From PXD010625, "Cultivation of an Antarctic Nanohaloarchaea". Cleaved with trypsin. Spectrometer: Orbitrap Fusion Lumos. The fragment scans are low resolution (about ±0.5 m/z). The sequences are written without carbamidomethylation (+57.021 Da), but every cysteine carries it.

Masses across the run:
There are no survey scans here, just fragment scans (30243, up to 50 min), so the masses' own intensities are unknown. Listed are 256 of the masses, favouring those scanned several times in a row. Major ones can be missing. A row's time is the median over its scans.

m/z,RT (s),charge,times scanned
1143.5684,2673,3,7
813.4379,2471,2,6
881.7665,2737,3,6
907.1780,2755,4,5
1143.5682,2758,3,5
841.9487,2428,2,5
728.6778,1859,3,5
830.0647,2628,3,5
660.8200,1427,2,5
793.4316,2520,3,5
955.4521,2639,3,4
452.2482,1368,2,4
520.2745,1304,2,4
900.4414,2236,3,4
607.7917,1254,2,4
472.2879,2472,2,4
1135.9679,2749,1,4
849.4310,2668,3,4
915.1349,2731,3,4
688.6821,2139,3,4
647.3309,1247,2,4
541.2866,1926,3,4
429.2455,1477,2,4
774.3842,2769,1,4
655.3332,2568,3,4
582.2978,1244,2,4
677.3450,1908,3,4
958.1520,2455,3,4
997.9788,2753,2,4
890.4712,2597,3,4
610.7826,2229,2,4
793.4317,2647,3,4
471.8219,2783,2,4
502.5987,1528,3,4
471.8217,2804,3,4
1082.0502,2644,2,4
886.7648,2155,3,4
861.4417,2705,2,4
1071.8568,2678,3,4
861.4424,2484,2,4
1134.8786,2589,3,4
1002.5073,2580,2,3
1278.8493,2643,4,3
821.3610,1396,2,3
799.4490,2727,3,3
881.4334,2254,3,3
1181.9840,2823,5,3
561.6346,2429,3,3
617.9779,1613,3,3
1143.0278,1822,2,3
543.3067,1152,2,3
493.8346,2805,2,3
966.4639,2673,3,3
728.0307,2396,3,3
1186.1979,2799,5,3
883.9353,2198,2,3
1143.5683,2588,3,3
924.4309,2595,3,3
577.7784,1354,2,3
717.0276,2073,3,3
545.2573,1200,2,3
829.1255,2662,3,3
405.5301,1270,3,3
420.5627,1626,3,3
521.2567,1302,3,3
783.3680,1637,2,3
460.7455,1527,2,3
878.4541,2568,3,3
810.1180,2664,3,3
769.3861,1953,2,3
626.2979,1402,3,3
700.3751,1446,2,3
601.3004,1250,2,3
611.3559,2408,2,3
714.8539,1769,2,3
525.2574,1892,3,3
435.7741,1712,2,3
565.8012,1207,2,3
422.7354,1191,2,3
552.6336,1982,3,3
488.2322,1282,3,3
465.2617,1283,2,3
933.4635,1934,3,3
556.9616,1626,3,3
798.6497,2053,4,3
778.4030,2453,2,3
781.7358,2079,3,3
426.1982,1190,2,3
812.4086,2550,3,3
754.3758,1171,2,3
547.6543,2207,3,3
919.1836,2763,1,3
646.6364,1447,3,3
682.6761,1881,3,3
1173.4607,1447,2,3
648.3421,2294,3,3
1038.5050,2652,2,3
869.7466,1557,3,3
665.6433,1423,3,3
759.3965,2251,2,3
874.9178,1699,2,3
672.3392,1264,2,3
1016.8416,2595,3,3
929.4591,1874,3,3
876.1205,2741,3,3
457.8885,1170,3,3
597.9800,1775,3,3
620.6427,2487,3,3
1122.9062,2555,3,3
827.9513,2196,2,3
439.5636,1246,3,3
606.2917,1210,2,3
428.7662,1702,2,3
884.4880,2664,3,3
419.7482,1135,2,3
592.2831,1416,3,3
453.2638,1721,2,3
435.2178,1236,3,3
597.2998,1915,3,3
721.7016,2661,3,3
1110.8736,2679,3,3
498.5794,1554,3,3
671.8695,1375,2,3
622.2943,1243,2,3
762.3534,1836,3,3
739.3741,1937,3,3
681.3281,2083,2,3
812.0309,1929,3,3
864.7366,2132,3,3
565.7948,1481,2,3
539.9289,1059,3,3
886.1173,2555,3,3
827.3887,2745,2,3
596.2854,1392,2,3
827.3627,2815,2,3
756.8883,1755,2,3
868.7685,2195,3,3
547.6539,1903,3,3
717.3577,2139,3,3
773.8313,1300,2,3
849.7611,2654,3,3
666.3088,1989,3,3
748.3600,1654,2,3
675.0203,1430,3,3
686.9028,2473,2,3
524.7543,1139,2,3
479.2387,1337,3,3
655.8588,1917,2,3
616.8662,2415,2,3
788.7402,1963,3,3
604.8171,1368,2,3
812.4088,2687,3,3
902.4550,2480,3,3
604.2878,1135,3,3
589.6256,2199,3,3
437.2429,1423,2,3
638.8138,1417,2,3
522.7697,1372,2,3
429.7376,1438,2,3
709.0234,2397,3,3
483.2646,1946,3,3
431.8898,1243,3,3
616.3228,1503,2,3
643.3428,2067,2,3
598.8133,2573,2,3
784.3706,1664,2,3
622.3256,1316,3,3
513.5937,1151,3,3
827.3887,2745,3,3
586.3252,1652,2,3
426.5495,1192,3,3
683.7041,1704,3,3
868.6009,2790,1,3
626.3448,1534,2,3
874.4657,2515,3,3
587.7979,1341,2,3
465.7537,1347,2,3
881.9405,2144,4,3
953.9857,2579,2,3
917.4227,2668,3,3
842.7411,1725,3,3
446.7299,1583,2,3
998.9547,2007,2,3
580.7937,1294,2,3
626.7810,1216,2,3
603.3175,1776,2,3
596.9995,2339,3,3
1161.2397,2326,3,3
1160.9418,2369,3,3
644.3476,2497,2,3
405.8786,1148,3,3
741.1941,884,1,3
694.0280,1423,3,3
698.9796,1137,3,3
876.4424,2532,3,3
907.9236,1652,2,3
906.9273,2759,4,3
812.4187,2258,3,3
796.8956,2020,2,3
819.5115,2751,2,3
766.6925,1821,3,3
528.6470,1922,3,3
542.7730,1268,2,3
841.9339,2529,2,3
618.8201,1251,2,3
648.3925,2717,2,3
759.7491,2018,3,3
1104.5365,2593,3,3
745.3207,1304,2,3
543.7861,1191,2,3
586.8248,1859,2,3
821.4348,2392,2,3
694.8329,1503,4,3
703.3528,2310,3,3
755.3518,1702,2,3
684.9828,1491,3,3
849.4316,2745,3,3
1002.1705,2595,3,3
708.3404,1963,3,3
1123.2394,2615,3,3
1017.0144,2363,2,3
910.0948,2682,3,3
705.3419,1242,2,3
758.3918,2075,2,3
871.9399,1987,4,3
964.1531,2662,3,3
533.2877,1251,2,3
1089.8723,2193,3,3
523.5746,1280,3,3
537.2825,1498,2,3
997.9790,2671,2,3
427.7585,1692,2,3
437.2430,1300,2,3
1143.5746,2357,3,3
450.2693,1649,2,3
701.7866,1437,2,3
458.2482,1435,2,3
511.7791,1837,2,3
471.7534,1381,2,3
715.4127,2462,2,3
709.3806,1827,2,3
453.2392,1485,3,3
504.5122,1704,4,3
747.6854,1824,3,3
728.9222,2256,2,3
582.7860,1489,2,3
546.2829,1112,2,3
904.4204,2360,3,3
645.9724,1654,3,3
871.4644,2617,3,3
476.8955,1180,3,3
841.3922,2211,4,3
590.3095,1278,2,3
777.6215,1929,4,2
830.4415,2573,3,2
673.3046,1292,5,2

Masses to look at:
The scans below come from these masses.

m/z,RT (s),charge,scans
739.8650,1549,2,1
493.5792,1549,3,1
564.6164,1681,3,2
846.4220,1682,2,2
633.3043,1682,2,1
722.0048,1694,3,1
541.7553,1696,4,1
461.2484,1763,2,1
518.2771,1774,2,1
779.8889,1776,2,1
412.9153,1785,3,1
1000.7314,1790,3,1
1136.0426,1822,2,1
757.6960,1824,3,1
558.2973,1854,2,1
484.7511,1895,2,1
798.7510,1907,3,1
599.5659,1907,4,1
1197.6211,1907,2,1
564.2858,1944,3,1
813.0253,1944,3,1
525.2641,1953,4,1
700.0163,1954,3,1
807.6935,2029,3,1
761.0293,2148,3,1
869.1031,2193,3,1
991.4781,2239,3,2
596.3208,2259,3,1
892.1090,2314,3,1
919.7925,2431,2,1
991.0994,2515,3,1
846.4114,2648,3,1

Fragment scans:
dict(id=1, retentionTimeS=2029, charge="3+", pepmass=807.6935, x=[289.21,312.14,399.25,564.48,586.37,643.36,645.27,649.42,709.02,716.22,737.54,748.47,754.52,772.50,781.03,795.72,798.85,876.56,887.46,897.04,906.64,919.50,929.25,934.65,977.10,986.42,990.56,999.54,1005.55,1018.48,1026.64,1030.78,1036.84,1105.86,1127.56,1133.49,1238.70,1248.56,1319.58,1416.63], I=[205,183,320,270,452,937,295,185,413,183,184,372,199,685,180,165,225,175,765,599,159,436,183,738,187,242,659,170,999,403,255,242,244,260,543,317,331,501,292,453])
Assignment: KYDLEVWAPADDMDEGPAEGGR (99%)
Ions assigned: 1005.55 (b(8)), 643.36 (y(7)), 887.46 (y(9)), 934.65 (b(7)), 772.50 (y(8)), 1248.56 (y(12)), 1416.63 (y(14)), 586.37 (y(6)), 709.02 (y(14)^2), 1018.48 (y(10)), 748.47 (b(6)), 1133.49 (y(11)), 645.27 (b(11)^2), 1319.58 (y(13)), 289.21 (y(3)), 649.42 (b(5))

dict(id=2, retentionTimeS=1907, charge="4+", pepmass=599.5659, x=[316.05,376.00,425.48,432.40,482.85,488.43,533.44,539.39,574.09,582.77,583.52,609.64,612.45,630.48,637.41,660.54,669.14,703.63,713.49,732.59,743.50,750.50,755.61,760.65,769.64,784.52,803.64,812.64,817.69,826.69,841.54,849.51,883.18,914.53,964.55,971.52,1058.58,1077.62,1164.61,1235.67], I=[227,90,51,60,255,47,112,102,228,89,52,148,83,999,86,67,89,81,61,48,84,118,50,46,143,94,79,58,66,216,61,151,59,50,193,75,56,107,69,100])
Assignment: DRHVELVDLSATSGGNLPTASVR as its M+1 isotope (99%)
Ions assigned: 630.48 (y(6)), 482.85 (b(8)^2), 316.05 (y(6)^2), 826.69 (b(16)^2), 964.55 (b(8)), 849.51 (b(7)), 609.64 (b(11)-H2O^2), 769.64 (b(15)^2), 750.50 (b(6)), 533.44 (y(5)), 1077.62 (b(9)), 539.39 (b(9)^2), 1235.67 (b(11)), 376.00 (b(6)^2), 582.77 (b(10)^2), 669.14 (b(12)^2), 637.41 (b(5)), 743.50 (y(7)), 612.45 (y(6)-H2O), 703.63 (b(13)-H2O^2), 971.52 (y(10)), 1164.61 (b(10)), 817.69 (b(16)-H2O^2), 432.40 (y(4)), 883.18 (b(17)^2), 1058.58 (y(11)), 425.48 (b(7)^2), 914.53 (y(9))

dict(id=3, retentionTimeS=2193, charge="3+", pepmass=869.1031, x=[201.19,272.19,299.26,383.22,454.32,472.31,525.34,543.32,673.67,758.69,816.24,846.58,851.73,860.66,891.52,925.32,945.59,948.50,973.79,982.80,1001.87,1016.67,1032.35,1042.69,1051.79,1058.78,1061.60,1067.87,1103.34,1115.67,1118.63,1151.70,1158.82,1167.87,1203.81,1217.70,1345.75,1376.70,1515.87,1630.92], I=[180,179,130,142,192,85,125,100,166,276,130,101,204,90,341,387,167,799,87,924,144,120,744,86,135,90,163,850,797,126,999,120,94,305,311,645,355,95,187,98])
Assignment: EAAEAAVDFADGLKVGIGPGSICTTR (99%)
Ions assigned: 1118.63 (y(11)), 982.80 (y(19)^2), 1067.87 (y(21)^2), 948.50 (y(9)), 1103.34 (y(22)^2), 1032.35 (y(20)^2), 1217.70 (y(12)), 925.32 (y(18)^2), 1345.75 (y(13)), 891.52 (y(8)), 1167.87 (y(23)^2), 758.69 (y(15)^2), 851.73 (y(17)^2), 454.32 (b(5)-H2O), 1515.87 (y(15)), 201.19 (b(2)), 272.19 (b(3)), 673.67 (y(13)^2), 1061.60 (y(10)), 383.22 (b(4)-H2O), 816.24 (y(16)^2), 525.34 (b(6)-H2O), 543.32 (b(6)), 1630.92 (y(16)), 1158.82 (y(23)-H2O^2), 1058.78 (y(21)-H2O^2), 973.79 (y(19)-H2O^2), 472.31 (b(5))

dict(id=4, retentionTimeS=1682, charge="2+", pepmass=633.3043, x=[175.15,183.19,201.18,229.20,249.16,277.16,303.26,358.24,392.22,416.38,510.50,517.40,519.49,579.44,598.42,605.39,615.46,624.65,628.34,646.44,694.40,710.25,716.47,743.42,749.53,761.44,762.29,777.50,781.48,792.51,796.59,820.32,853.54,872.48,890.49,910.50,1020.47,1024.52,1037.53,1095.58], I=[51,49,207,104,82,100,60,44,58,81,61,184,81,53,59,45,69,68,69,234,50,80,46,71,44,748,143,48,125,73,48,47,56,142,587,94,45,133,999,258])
Assignment: EVFEDETLQR (99%)
Ions assigned: 1037.53 (y(8)), 761.44 (y(6)), 890.49 (y(7)), 646.44 (y(5)), 201.18 (a(2)), 517.40 (y(4)), 762.29 (y(6) iso1), 872.48 (y(7)-H2O), 229.20 (b(2)), 519.49 (y(8)^2), 416.38 (y(3)), 743.42 (y(6)-H2O), 628.34 (y(5)-H2O), 510.50 (y(8)-H2O^2), 303.26 (y(2)), 175.15 (y(1)), 1020.47 (y(8)-NH3), 749.53 (b(6)), 358.24 (b(3)-H2O)

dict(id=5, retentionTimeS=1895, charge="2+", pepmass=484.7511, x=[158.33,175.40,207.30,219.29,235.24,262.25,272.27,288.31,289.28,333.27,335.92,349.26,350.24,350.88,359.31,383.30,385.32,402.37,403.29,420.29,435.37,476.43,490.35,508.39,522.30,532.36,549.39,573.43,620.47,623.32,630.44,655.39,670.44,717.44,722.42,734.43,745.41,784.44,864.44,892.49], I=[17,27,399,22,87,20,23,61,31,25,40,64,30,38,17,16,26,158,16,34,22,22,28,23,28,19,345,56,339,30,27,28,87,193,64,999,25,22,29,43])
Assignment: SFNAFLNR (99%)
Ions assigned: 734.43 (y(6)), 207.30 (a(2)), 549.39 (y(4)), 620.47 (y(5)), 717.44 (y(6)-NH3), 402.37 (y(3)), 235.24 (b(2)), 349.26 (b(3)), 420.29 (b(4)), 289.28 (y(2)), 864.44 (y(7)-NH3), 385.32 (y(3)-NH3), 272.27 (y(2)-NH3), 532.36 (y(4)-NH3)

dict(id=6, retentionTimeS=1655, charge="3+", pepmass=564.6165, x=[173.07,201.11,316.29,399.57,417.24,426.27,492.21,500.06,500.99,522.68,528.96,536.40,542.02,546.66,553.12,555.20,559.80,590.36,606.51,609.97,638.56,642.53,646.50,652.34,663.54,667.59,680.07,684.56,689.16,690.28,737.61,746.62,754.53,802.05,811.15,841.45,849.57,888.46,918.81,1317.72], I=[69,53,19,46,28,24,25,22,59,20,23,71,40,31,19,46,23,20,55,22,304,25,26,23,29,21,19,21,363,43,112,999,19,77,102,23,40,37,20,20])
Assignment: AEDTFGASDRSPAVLR (99%)
Ions assigned: 746.62 (y(14)^2), 689.16 (y(13)^2), 638.56 (y(12)^2), 737.61 (y(14)-H2O^2), 811.15 (y(15)^2), 802.05 (y(15)-H2O^2), 173.07 (a(2)), 500.99 (y(9)^2), 201.11 (b(2)), 417.24 (b(4)), 642.53 (y(6)), 316.29 (b(3))

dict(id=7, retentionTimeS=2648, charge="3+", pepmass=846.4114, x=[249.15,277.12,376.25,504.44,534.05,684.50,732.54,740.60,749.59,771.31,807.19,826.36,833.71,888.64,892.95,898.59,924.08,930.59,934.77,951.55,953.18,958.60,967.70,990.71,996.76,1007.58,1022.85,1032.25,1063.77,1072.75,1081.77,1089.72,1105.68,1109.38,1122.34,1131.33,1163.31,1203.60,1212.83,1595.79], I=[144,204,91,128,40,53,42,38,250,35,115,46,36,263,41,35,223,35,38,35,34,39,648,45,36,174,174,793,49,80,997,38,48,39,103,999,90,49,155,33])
Assignment: IYVVESAYDEFVDAFVRETER (99%)
Ions assigned: 1131.33 (y(19)^2), 1081.77 (y(18)^2), 1032.25 (y(17)^2), 967.70 (y(16)^2), 888.64 (y(14)^2), 749.59 (y(12)^2), 924.08 (y(15)^2), 277.12 (b(2)), 1022.85 (y(17)-H2O^2), 1007.58 (y(8)), 1212.83 (y(20)^2), 249.15 (a(2)), 504.44 (y(8)^2), 807.19 (y(13)^2), 1122.34 (y(9) or y(19)-H2O^2), 376.25 (b(3)), 1072.75 (y(18)-H2O^2), 534.05 (y(4)), 958.60 (y(16)-H2O^2), 740.60 (y(12)-H2O^2), 771.31 (y(6)-H2O), 1595.79 (y(13)-NH3)

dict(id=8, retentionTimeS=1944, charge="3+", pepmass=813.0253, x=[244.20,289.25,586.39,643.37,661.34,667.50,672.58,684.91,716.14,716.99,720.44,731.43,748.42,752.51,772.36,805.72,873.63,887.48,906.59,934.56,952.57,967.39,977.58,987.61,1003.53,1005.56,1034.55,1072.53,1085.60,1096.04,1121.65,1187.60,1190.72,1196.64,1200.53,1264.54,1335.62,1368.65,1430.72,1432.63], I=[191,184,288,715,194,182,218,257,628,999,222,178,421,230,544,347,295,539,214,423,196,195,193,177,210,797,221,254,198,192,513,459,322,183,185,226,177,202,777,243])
Relative to scan 1, the neutral mass is about 16.00 Da heavier. The peaks in common include that scan's b(6), b(7), b(8), y(3), y(6), y(7), y(8) and y(9). Shifted by that mass, divided by the ion's charge: that scan's y(10) to 1034.55, y(12) to 1264.54, y(13) to 1335.62, y(14) to 1432.63, y(14)^2 to 716.99.
Assignment: KYDLEVWAPADDM(+15.99)DEGPAEGGR (99%)
Ions assigned: 716.99 (y(14)^2), 1005.56 (b(8)), 643.37 (y(7)), 772.36 (y(8)), 887.48 (y(9)), 934.56 (b(7)), 748.42 (b(6)), 586.39 (y(6)), 1432.63 (y(14)), 752.51 (y(15)^2), 1264.54 (y(12)), 720.44 (a(6)), 1034.55 (y(10)), 906.59 (a(7)), 1085.60 (b(9)-NH3), 977.58 (a(8)), 289.25 (y(3)), 731.43 (b(6)-NH3), 987.61 (b(8)-H2O), 1335.62 (y(13))

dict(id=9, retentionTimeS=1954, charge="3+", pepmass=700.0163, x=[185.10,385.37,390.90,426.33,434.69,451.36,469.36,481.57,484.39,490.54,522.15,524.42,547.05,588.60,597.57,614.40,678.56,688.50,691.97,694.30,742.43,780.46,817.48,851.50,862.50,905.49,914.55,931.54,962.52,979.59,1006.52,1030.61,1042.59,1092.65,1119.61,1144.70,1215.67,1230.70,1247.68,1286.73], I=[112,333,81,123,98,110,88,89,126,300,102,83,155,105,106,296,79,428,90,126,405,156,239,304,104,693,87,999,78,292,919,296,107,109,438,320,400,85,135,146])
Assignment: KEHSQGLAQLTYQYFER (99%)
Ions assigned: 1006.52 (y(7)), 905.49 (y(6)), 1119.61 (y(8)), 742.43 (y(5)), 851.50 (b(8)), 490.54 (b(9)^2), 614.40 (y(4)), 979.59 (b(9)), 780.46 (b(7)), 547.05 (b(10)^2), 1247.68 (y(9)), 694.30 (p-H2O^3), 426.33 (b(8)^2), 451.36 (y(3)), 1092.65 (b(10)), 597.57 (b(11)^2), 588.60 (b(11)-H2O^2), 481.57 (b(9)-H2O^2), 390.90 (b(7)^2)

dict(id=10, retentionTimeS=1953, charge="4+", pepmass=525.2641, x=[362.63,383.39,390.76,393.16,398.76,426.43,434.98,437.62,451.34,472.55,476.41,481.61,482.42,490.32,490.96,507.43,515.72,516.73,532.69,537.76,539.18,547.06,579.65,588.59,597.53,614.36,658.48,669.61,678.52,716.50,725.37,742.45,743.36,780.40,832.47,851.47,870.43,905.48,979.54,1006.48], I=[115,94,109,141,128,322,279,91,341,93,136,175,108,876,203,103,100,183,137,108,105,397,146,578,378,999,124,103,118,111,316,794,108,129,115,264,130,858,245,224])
Same neutral mass as scan 9, in a different charge state and at about the same time. Shared peaks include that scan's b(9)^2, b(10)^2, b(11)^2, y(3), y(4), y(5), y(6) and y(7).
Assignment: KEHSQGLAQLTYQYFER (99%)
Ions assigned: 614.36 (y(4)), 490.32 (b(9)^2), 905.48 (y(6)), 742.45 (y(5)), 588.59 (b(11)-H2O^2), 547.06 (b(10)^2), 597.53 (b(11)^2), 451.34 (y(3)), 426.43 (b(8)^2), 725.37 (y(5)-NH3), 851.47 (b(8)), 979.54 (b(9)), 1006.48 (y(7)), 780.40 (b(7)), 716.50 (y(11)^2), 390.76 (b(7)^2), 743.36 (y(5) iso1)

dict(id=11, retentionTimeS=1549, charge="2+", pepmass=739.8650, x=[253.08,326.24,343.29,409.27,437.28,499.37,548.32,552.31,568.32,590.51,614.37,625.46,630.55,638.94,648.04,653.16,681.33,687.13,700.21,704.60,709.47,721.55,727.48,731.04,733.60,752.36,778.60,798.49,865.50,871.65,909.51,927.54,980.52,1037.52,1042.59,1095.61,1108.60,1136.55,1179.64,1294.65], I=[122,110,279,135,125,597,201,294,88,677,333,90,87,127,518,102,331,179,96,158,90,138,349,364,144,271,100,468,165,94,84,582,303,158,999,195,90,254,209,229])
Assignment: ALDHDEAIDGVPAR (99%)
Ions assigned: 1042.59 (y(10)), 590.51 (y(11)^2), 499.37 (y(5)), 927.54 (y(9)), 648.04 (y(12)^2), 798.49 (y(8)), 731.04 (p-H2O^2), 727.48 (y(7)), 614.37 (y(6)), 681.33 (b(6)), 980.52 (b(9)), 552.31 (b(5)), 343.29 (y(3)), 752.36 (b(7)), 1136.55 (b(11)), 1294.65 (y(12)), 1179.64 (y(11)), 865.50 (b(8)), 704.60 (y(13)^2), 1037.52 (b(10)), 409.27 (a(4)), 638.94 (y(12)-H2O^2), 437.28 (b(4)), 326.24 (y(3)-NH3), 709.47 (y(7)-H2O), 1108.60 (a(11)), 909.51 (y(9)-H2O)

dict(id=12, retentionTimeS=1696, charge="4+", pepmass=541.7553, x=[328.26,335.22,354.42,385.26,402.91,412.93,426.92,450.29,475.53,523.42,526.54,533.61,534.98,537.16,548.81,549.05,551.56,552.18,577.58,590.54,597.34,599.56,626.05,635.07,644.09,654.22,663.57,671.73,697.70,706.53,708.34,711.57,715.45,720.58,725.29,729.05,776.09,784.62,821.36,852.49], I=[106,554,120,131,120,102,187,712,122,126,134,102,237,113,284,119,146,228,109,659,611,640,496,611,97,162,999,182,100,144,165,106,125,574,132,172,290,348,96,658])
Assignment: GRLDVSSHPFTAGNQFDCR (99%)
Ions assigned: 663.57 (b(13)^2), 450.29 (y(3)), 590.54 (b(11)-H2O^2), 852.49 (b(8)), 599.56 (b(11)^2), 597.34 (y(4)), 635.07 (b(12)^2), 720.58 (b(14)^2), 335.22 (y(2)), 626.05 (b(12)-H2O^2), 784.62 (b(15)^2), 548.81 (b(10)^2), 534.98 (y(9)^2), 426.92 (b(8)^2), 708.34 (y(5)-NH3), 725.29 (y(5) or y(12)^2), 523.42 (b(5)-H2O or b(15)^3), 715.45 (b(7)), 475.53 (b(9)^2), 711.57 (b(14)-H2O^2), 821.36 (y(6)-H2O)

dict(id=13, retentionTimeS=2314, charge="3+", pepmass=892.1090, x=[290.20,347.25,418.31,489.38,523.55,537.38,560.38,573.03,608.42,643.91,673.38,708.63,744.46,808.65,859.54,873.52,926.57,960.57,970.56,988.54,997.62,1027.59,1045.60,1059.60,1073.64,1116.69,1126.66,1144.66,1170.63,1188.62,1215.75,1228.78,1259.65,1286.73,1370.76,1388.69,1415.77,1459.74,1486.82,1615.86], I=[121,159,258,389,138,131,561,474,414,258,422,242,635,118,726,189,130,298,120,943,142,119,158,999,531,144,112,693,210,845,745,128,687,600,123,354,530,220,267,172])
Assignment: AFAVVGRGDSIAAAEAEAEDALAAAGDR (99%)
Ions assigned: 1059.60 (y(11)), 988.54 (y(10)), 1188.62 (y(12)), 1215.75 (b(13)), 859.54 (y(9)), 1144.66 (b(12)), 1259.65 (y(13)), 744.46 (y(8)), 1286.73 (b(14)), 560.38 (y(6)), 1073.64 (b(11)), 1415.77 (b(15)), 573.03 (b(12)^2), 673.38 (y(7)), 608.42 (b(13)^2), 489.38 (y(5)), 1388.69 (y(14)), 960.57 (b(10)), 1486.82 (b(16)), 643.91 (b(14)^2), 418.31 (y(4)), 708.63 (b(15)^2), 1459.74 (y(15)), 1170.63 (y(12)-H2O), 873.52 (b(9)), 1615.86 (b(17)), 347.25 (y(3)), 1045.60 (a(11)), 1116.69 (a(12)), 537.38 (b(11)^2), 1228.78 (y(26)^2), 290.20 (y(2) or b(3)), 970.56 (y(10)-H2O), 808.65 (b(17)^2), 1126.66 (b(12)-H2O)

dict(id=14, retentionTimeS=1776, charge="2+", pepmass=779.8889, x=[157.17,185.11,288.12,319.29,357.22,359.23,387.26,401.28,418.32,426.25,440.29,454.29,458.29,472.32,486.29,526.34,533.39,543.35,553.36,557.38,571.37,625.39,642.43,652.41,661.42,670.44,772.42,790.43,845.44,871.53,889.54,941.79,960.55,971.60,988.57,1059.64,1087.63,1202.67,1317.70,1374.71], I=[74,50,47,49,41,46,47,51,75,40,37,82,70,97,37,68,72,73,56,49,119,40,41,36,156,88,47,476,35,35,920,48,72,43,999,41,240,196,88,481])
Assignment: ALGDDVVVEQDVSGR (99%)
Ions assigned: 988.57 (y(9)), 889.54 (y(8)), 1374.71 (y(13)), 790.43 (y(7)), 1087.63 (y(10)), 1202.67 (y(11)), 661.42 (y(6)), 571.37 (b(6)), 472.32 (b(5)), 1317.70 (y(12)), 670.44 (b(7)), 454.29 (b(5)-H2O), 418.32 (y(4)), 543.35 (a(6)), 533.39 (y(5)), 553.36 (b(6)-H2O), 401.28 (y(4)-NH3), 185.11 (b(2)), 319.29 (y(3)), 772.42 (y(7)-H2O), 971.60 (y(9)-NH3), 357.22 (b(4)), 642.43 (a(7)), 652.41 (b(7)-H2O), 871.53 (y(8)-H2O)

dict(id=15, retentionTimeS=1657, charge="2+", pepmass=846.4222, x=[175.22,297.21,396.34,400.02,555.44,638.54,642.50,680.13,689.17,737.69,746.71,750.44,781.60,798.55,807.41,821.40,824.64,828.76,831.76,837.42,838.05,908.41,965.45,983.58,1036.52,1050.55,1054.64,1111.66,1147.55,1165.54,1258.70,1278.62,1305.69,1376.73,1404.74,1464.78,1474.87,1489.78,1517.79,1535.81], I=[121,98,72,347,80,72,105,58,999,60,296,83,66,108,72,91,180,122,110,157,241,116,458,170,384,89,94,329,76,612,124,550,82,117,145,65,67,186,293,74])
The same neutral mass as scan 6, in a different charge state and at about the same time. Recurring here: scan 6's y(6), y(12)^2, y(13)^2 and y(14)^2.
Assignment: AEDTFGASDRSPAVLR (99%)
Ions assigned: 689.17 (y(13)^2), 1111.66 (y(11)-NH3), 746.71 (y(14)^2), 1517.79 (b(15)), 1489.78 (a(15)), 983.58 (y(9)-NH3), 837.42 (p-H2O^2), 1404.74 (b(14)), 1258.70 (y(12)-NH3), 175.22 (y(1)), 1376.73 (y(13)), 798.55 (y(7)), 642.50 (y(6)), 1054.64 (y(10)-NH3), 1050.55 (b(10)), 750.44 (b(15)-H2O^2), 1305.69 (b(13)), 555.44 (y(5)), 638.54 (y(12)^2), 1474.87 (y(14)-NH3), 781.60 (y(7)-NH3), 737.69 (y(14)-H2O^2), 680.13 (y(13)-H2O^2)

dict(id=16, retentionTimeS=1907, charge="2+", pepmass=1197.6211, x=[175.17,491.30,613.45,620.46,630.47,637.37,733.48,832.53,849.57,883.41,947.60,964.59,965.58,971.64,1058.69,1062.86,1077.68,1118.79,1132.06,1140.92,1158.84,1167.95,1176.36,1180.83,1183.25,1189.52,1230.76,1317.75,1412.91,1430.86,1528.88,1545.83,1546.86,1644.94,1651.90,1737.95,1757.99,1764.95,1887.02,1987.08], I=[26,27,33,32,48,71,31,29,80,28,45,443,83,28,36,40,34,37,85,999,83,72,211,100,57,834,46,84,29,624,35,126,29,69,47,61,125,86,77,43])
Assignment: DRHVELVDLSATSGGNLPTASVR (99%)
Ions assigned: 1189.52 (p-NH3^2), 1430.86 (y(15)), 964.59 (b(8)), 1545.83 (y(16)), 1757.99 (y(18)), 1764.95 (b(17)), 1317.75 (y(14)), 965.58 (b(8) iso1), 849.57 (b(7)), 1887.02 (y(19)), 637.37 (b(5)), 1644.94 (y(17)), 630.47 (y(6)), 1651.90 (b(16)), 1230.76 (y(13)), 947.60 (b(8)-NH3), 1058.69 (y(11)), 1528.88 (y(16)-NH3), 1077.68 (b(9)), 613.45 (y(6)-NH3), 620.46 (b(5)-NH3), 733.48 (b(6)-NH3), 832.53 (b(7)-NH3), 1412.91 (y(15)-H2O), 1546.86 (y(16) iso1), 971.64 (y(10)), 491.30 (b(4)-NH3), 175.17 (y(1))

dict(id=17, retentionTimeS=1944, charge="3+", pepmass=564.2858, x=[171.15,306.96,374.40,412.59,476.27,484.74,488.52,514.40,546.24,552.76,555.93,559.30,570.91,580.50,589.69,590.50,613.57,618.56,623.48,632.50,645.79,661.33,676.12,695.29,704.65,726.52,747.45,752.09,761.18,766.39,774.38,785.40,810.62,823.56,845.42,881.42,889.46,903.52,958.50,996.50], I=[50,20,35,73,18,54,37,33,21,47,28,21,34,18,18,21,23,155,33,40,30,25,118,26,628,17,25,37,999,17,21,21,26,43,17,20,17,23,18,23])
Assignment: AVLGDMELDDTLSRR (50%); else AVIGDMELDDTLSRR (50%)
Ions assigned for the first candidate: 761.18 (y(13)^2), 704.65 (y(12)^2), 618.56 (y(10)^2), 676.12 (y(11)^2), 171.15 (b(2)), 552.76 (y(9)^2), 632.50 (y(5)), 488.52 (y(8)^2), 374.40 (y(6)^2), 514.40 (y(4)-NH3), 810.62 (y(14)^2), 747.45 (y(6)), 559.30 (a(6))

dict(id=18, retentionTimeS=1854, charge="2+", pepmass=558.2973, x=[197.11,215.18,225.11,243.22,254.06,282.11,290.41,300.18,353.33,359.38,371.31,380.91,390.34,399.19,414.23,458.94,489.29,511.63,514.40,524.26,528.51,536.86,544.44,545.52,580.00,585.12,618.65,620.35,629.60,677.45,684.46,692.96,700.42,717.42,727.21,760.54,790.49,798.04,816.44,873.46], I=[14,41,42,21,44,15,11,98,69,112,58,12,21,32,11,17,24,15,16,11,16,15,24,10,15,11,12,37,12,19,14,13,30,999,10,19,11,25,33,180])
Assignment: ELGVPMVSGAR (98%)
Ions assigned: 717.42 (y(7)), 873.46 (y(9)), 359.38 (y(7)^2), 300.18 (b(3)), 371.31 (a(4)), 225.11 (b(2)-H2O), 215.18 (a(2)), 620.35 (y(6)), 816.44 (y(8)), 399.19 (b(4)), 700.42 (y(7)-NH3), 489.29 (y(5)), 243.22 (b(2)), 390.34 (y(4))

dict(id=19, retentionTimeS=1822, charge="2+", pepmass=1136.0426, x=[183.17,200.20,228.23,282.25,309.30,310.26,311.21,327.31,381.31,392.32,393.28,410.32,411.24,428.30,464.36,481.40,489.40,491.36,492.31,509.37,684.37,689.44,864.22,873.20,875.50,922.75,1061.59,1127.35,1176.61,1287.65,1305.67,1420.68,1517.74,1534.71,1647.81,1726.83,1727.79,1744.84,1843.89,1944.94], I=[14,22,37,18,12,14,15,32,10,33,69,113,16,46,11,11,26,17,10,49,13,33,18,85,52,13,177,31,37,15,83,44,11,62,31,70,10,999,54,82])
Assignment: QVVTVPLNDEDGEGEAETGVGR (99%)
Ions assigned: 1744.84 (y(17)), 1061.59 (y(11)), 410.32 (b(4)-H2O), 873.20 (y(17)^2), 1305.67 (y(13)), 1944.94 (y(19)), 1726.83 (y(17)-H2O), 1534.71 (y(15)), 1843.89 (y(18)), 875.50 (y(9)), 509.37 (b(5)-H2O), 428.30 (b(4)), 1420.68 (y(14)), 1176.61 (y(12)), 228.23 (b(2)), 689.44 (y(7)), 327.31 (b(3)), 1127.35 (p-H2O^2), 1647.81 (y(16)), 489.40 (y(5)), 200.20 (a(2)), 1287.65 (y(13)-H2O), 310.26 (b(3)-NH3), 309.30 (b(3)-H2O)

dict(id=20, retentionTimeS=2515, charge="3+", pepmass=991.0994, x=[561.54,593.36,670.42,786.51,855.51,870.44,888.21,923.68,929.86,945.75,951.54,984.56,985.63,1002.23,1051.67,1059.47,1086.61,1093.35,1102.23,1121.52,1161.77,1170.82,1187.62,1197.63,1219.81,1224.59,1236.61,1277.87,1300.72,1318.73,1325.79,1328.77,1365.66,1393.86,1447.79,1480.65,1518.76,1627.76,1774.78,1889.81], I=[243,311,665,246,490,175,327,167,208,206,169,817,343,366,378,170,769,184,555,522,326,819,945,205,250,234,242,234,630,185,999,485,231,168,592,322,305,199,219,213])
Assignment: NAMTDVHTVLDFFDEDHEFDEAAFR (99%)
Ions assigned: 1325.79 (b(23)^2), 1170.82 (y(19)^2), 984.56 (y(8)), 1102.23 (y(18)^2), 1121.52 (y(9)), 855.51 (y(7)), 1051.67 (y(17)^2), 1002.23 (y(16)^2), 985.63 (y(8) iso1), 888.21 (y(14)^2), 1480.65 (y(12)), 593.36 (y(5)), 561.54 (y(9)^2), 1236.61 (y(10)), 1277.87 (y(21)^2), 1365.66 (y(11)), 1774.78 (y(14)), 1889.81 (y(15)), 929.86 (y(23)^3), 945.75 (y(15)^2), 1197.63 (b(11)), 1627.76 (y(13)), 1093.35 (y(18)-H2O^2 or y(18)-NH3^2), 870.44 (b(8)), 951.54 (b(9)-H2O), 1393.86 (y(23)^2)

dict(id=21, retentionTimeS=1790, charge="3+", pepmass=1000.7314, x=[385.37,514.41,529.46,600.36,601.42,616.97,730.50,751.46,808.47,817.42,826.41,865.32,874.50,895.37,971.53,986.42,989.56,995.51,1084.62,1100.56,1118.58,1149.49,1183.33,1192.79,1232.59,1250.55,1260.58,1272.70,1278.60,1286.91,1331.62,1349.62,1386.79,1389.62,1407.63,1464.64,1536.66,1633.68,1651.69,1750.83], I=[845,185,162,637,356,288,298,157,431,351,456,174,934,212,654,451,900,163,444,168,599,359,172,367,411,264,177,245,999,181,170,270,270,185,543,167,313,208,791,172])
Assignment: CPGVDAPECYTVDEECEDGSESEPIR (99%)
Ions assigned: 1278.60 (y(11)), 874.50 (y(8)), 989.56 (y(9)), 385.37 (y(3)), 1651.69 (y(14)), 971.53 (y(9)-H2O), 600.36 (b(6)), 1118.58 (y(10)), 1407.63 (y(12)), 826.41 (b(8) or y(14)^2), 986.42 (b(9)), 808.47 (b(8)-H2O), 1232.59 (b(11)-H2O), 1149.49 (b(10)), 601.42 (y(5)), 817.42 (y(7)), 1536.66 (y(13)), 730.50 (y(6)), 1349.62 (b(12)), 1250.55 (b(11)), 1633.68 (y(14)-H2O), 514.41 (y(4)), 1389.62 (y(12)-H2O), 1260.58 (y(11)-H2O), 1750.83 (y(15)), 1331.62 (b(12)-H2O), 1100.56 (y(10)-H2O), 1464.64 (b(13)), 529.46 (b(5))

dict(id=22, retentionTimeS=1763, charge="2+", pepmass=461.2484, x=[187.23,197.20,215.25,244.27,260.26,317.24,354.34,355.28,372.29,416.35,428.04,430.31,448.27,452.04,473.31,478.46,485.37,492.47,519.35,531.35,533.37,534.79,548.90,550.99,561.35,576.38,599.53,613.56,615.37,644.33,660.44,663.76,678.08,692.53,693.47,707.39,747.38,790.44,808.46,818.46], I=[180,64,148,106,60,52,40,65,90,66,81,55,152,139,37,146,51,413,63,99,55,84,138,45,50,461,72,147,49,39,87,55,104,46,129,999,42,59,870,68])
Assignment: ITMGAGMIK (99%)
Ions assigned: 707.39 (y(7)), 808.46 (y(8)), 576.38 (y(6)), 187.23 (a(2)), 448.27 (y(4)), 215.25 (b(2)), 452.04 (p-H2O^2), 531.35 (b(6)), 197.20 (b(2)-H2O), 519.35 (y(5)), 260.26 (y(2)), 790.44 (y(8)-H2O), 430.31 (y(4)-H2O), 354.34 (y(7)^2), 644.33 (b(7)-H2O)

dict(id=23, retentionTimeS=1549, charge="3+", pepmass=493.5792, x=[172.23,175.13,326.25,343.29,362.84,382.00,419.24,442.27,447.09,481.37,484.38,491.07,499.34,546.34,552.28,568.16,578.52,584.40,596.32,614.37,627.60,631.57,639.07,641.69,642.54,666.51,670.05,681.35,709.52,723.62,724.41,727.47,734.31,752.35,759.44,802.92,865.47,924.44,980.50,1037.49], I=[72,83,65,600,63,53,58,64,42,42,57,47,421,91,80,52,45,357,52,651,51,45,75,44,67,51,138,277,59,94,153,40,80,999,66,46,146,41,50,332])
The same neutral mass as scan 11, at another charge and at about the same time. Recurring here: scan 11's b(7), b(8), b(9), b(10), y(3), y(5), y(6) and y(7).
Assignment: ALDHDEAIDGVPAR (99%)
Ions assigned: 752.35 (b(7)), 614.37 (y(6)), 343.29 (y(3)), 499.34 (y(5)), 1037.49 (b(10)), 681.35 (b(6)), 724.41 (a(7)), 865.47 (b(8)), 175.13 (y(1)), 734.31 (b(7)-H2O), 552.28 (b(5)), 172.23 (y(3)^2), 326.25 (y(3)-NH3), 442.27 (y(4)), 709.52 (y(7)-H2O), 419.24 (b(4)-H2O), 596.32 (y(6)-H2O), 980.50 (b(9)), 481.37 (y(5)-H2O), 727.47 (y(7))

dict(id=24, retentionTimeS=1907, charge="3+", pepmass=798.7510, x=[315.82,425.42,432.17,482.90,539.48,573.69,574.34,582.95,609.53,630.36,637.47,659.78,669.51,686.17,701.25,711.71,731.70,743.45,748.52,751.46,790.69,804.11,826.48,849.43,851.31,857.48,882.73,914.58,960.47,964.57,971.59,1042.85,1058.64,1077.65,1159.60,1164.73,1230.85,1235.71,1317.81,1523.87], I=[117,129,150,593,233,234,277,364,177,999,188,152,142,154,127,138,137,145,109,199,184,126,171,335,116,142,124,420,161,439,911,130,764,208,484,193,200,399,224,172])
The same neutral mass as scan 16, at another charge and at about the same time. Recurring here: that scan's b(7), b(8), b(9), y(6), y(10), y(11), y(13) and y(14).
Assignment: DRHVELVDLSATSGGNLPTASVR (98%)
Ions assigned: 630.36 (y(6)), 971.59 (y(10)), 1058.64 (y(11)), 482.90 (b(8)^2), 1159.60 (y(12)), 964.57 (b(8)), 914.58 (y(9)), 1235.71 (b(11)), 582.95 (b(10)^2), 849.43 (b(7)), 539.48 (b(9)^2), 1317.81 (y(14)), 1077.65 (b(9)), 1230.85 (y(13)), 1164.73 (b(10)), 637.47 (b(5)), 609.53 (b(11)-H2O^2 or a(5)), 826.48 (b(16)^2), 659.78 (y(14)^2 or b(12)-H2O^2), 432.17 (y(4)), 743.45 (y(7)), 857.48 (y(8)), 425.42 (b(7)^2), 315.82 (y(6)^2)

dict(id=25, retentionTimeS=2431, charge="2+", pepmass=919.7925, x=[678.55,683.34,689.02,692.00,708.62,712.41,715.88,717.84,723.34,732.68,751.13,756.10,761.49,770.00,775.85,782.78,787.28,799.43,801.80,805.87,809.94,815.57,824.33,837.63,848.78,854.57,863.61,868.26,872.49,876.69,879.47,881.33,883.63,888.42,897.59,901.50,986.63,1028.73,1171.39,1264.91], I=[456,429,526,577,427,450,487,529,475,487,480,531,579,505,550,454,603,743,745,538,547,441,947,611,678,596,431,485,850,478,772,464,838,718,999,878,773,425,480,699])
Assignment: unknown

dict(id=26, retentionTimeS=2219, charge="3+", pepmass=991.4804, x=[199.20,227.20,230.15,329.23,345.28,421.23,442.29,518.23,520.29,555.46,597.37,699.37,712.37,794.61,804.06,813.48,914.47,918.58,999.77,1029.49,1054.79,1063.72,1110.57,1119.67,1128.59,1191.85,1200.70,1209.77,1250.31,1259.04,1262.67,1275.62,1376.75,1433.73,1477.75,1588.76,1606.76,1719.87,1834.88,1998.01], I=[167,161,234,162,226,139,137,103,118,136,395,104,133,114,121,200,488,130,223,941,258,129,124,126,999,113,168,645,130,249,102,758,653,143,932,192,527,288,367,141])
Assignment: ILTQVYEQYDLETTFVDTTDHDAVR (99%)
Ions assigned: 1128.59 (y(10)), 1029.49 (y(9)), 1477.75 (y(13)), 1275.62 (y(11)), 1376.75 (y(12)), 1209.77 (y(20)^2), 1606.76 (y(14)), 914.47 (y(8)), 597.37 (y(5)), 1834.88 (y(16)), 1719.87 (y(15)), 1259.04 (y(21)^2), 345.28 (y(3)), 999.77 (y(17)^2), 813.48 (y(7)), 1588.76 (y(14)-H2O), 1200.70 (y(20)-H2O^2), 199.20 (a(2)), 227.20 (b(2)), 1998.01 (y(17)), 442.29 (y(4)-H2O), 555.46 (b(5)), 712.37 (y(6)), 1250.31 (y(21)-H2O^2), 1063.72 (y(18)^2), 1110.57 (y(10)-H2O), 804.06 (y(14)^2)

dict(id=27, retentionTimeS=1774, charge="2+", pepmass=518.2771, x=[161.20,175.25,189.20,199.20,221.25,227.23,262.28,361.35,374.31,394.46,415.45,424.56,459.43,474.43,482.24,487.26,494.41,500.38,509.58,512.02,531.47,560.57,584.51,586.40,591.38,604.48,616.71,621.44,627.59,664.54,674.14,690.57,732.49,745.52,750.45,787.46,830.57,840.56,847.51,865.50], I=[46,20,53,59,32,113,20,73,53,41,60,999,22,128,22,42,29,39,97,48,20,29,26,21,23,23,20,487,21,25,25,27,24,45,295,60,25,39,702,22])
Assignment: STPEFIVSR (99%)
Ions assigned: 424.56 (y(7)^2), 847.51 (y(7)), 621.44 (y(5)), 750.45 (y(6)), 474.43 (y(4)), 509.58 (p-H2O^2), 361.35 (y(3)), 189.20 (b(2)), 161.20 (a(2)), 830.57 (y(7)-NH3), 732.49 (y(6)-H2O), 604.48 (y(5)-NH3), 175.25 (y(1)), 262.28 (y(2))

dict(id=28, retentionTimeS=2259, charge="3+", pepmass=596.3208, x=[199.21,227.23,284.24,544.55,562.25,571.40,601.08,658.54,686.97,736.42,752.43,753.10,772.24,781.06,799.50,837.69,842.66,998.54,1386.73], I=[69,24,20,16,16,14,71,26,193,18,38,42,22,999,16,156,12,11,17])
Assignment: LLGMGDLSQLAERVER (90%)
Ions assigned: 781.06 (y(14)^2), 686.97 (y(12)^2), 837.69 (y(15)^2), 601.08 (y(10)^2), 199.21 (a(2)), 752.43 (y(13)^2), 658.54 (y(11)^2), 227.23 (b(2)), 284.24 (b(3))

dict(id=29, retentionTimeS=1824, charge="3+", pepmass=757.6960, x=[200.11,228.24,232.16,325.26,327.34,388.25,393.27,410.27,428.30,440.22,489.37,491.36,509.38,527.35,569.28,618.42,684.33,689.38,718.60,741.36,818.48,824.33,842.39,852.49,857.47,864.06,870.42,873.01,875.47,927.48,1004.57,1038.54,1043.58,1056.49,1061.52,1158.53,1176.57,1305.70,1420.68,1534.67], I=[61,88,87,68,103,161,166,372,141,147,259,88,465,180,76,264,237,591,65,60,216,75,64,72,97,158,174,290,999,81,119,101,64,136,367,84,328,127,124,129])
The same neutral mass as scan 19, at another charge and at about the same time. Recurring here: that scan's y(7), y(9), y(11), y(12), y(13), y(14), y(15) and y(17)^2.
Assignment: QVVTVPLNDEDGEGEAETGVGR (99%)
Ions assigned: 875.47 (y(9)), 689.38 (y(7)), 509.38 (b(5)-H2O), 1061.52 (y(11)), 1176.57 (y(12)), 873.01 (y(17)^2), 618.42 (y(6)), 489.37 (y(5)), 818.48 (y(8)), 527.35 (b(5)), 388.25 (y(4)), 864.06 (y(17)-H2O^2), 428.30 (b(4)), 1534.67 (y(15)), 1305.70 (y(13)), 1420.68 (y(14)), 1004.57 (y(10)), 327.34 (b(3)), 857.47 (y(9)-H2O), 228.24 (b(2)), 232.16 (y(2)), 1158.53 (y(12)-H2O), 824.33 (y(16)^2), 718.60 (b(14)-H2O^2), 1043.58 (y(11)-H2O), 200.11 (a(2))

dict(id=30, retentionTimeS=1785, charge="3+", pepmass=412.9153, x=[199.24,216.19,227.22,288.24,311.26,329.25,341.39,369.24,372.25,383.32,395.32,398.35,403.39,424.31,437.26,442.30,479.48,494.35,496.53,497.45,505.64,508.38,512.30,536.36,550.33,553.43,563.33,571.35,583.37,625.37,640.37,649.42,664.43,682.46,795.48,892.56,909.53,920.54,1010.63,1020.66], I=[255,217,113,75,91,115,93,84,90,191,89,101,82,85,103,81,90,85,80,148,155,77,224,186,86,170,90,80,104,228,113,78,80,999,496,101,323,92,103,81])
Assignment: ILTNLGLEHVK (99%)
Ions assigned: 682.46 (y(6)), 795.48 (y(7)), 909.53 (y(8)), 199.24 (a(2)), 625.37 (y(5)), 512.30 (y(4)), 383.32 (y(3)), 553.43 (y(10)-H2O^2), 227.22 (b(2)), 1010.63 (y(9)), 892.56 (y(8)-NH3), 398.35 (y(7)^2), 494.35 (y(4)-H2O), 424.31 (b(4)-H2O), 442.30 (b(4)), 664.43 (y(6)-H2O), 496.53 (b(9)^2)

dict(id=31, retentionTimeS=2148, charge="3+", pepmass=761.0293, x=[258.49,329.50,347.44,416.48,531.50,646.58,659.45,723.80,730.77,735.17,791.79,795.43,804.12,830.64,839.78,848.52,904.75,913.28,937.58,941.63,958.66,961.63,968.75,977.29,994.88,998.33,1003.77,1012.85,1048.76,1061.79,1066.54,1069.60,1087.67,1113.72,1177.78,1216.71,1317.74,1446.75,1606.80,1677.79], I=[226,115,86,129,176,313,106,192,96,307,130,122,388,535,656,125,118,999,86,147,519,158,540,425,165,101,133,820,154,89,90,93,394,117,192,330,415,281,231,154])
Assignment: TGVAQFACESE(+14.02)EQALDDIKR (55%); else TGVAQFACE(+14.02)SEEQALDDIKR (15%); else TGVAQFACESEE(+14.02)QALDDIKR (15%)
Ions assigned for the first candidate: 913.28 (y(15)^2), 1012.85 (y(17)^2), 839.78 (y(14)^2), 830.64 (y(7)), 958.66 (y(8)), 977.29 (y(16)^2), 1317.74 (y(11)), 1087.67 (y(9)), 804.12 (y(13)^2), 646.58 (y(5)), 1446.75 (y(12)), 1606.80 (y(13)), 258.49 (b(3)), 723.80 (y(12)^2), 531.50 (y(4)), 1677.79 (y(14)), 941.63 (y(8)-NH3), 1003.77 (y(17)-H2O^2), 416.48 (y(3)), 329.50 (b(4) or b(7)-H2O^2), 659.45 (y(11)^2), 1069.60 (y(9)-H2O)

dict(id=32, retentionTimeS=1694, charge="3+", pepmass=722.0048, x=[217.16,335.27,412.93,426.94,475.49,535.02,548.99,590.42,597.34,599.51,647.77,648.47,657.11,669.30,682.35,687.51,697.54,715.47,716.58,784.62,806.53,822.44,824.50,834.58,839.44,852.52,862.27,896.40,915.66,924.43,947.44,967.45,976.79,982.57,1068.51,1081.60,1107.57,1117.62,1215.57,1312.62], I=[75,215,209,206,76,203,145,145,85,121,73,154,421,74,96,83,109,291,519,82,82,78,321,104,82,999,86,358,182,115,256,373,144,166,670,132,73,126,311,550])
The same neutral mass as scan 12, at another charge and at about the same time. The peaks in common include scan 12's b(8)^2, b(9)^2, b(10)^2, b(11)^2, b(15)^2, y(2), y(4) and y(9)^2.
Assignment: GRLDVSSHPFTAGNQFDCR (99%)
Ions assigned: 852.52 (b(8)), 1068.51 (y(9)), 1312.62 (y(11)), 657.11 (y(11)^2), 967.45 (y(8)), 896.40 (y(7)), 824.50 (a(8)), 1215.57 (y(10)), 715.47 (b(7)), 335.27 (y(2)), 426.94 (b(8)^2), 535.02 (y(9)^2), 915.66 (b(17)^2), 590.42 (b(11)-H2O^2), 548.99 (b(10)^2), 599.51 (b(11)^2), 862.27 (y(15)^2), 597.34 (y(4)), 687.51 (a(7)), 839.44 (y(6)), 784.62 (b(15)^2), 822.44 (y(6)-NH3), 475.49 (b(9)^2), 647.77 (y(11)-H2O^2)

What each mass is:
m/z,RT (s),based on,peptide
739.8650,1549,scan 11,ALDHDEAIDGVPAR
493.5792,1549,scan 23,ALDHDEAIDGVPAR
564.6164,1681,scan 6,AEDTFGASDRSPAVLR
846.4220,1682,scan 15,AEDTFGASDRSPAVLR
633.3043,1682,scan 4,EVFEDETLQR
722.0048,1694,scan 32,GRLDVSSHPFTAGNQFDCR
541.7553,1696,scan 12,GRLDVSSHPFTAGNQFDCR
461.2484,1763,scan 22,ITMGAGMIK
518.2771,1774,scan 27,STPEFIVSR
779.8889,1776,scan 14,ALGDDVVVEQDVSGR
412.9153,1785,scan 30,ILTNLGLEHVK
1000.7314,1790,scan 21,CPGVDAPECYTVDEECEDGSESEPIR
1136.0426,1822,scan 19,QVVTVPLNDEDGEGEAETGVGR
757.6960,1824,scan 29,QVVTVPLNDEDGEGEAETGVGR
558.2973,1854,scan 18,ELGVPMVSGAR
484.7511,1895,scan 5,SFNAFLNR
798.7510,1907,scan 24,DRHVELVDLSATSGGNLPTASVR
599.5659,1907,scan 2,DRHVELVDLSATSGGNLPTASVR as its M+1 isotope
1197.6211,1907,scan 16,DRHVELVDLSATSGGNLPTASVR
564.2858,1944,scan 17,AVLGDMELDDTLSRR (I or L uncertain)
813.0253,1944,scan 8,KYDLEVWAPADDM(+15.99)DEGPAEGGR
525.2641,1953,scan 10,KEHSQGLAQLTYQYFER
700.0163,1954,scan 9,KEHSQGLAQLTYQYFER
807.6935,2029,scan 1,KYDLEVWAPADDMDEGPAEGGR
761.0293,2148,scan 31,TGVAQFACESE(+14.02)EQALDDIKR (site uncertain)
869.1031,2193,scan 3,EAAEAAVDFADGLKVGIGPGSICTTR
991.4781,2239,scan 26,ILTQVYEQYDLETTFVDTTDHDAVR
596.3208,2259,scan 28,LLGMGDLSQLAERVER
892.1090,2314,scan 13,AFAVVGRGDSIAAAEAEAEDALAAAGDR
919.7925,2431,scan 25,not assigned
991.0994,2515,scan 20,NAMTDVHTVLDFFDEDHEFDEAAFR
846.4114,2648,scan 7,IYVVESAYDEFVDAFVRETER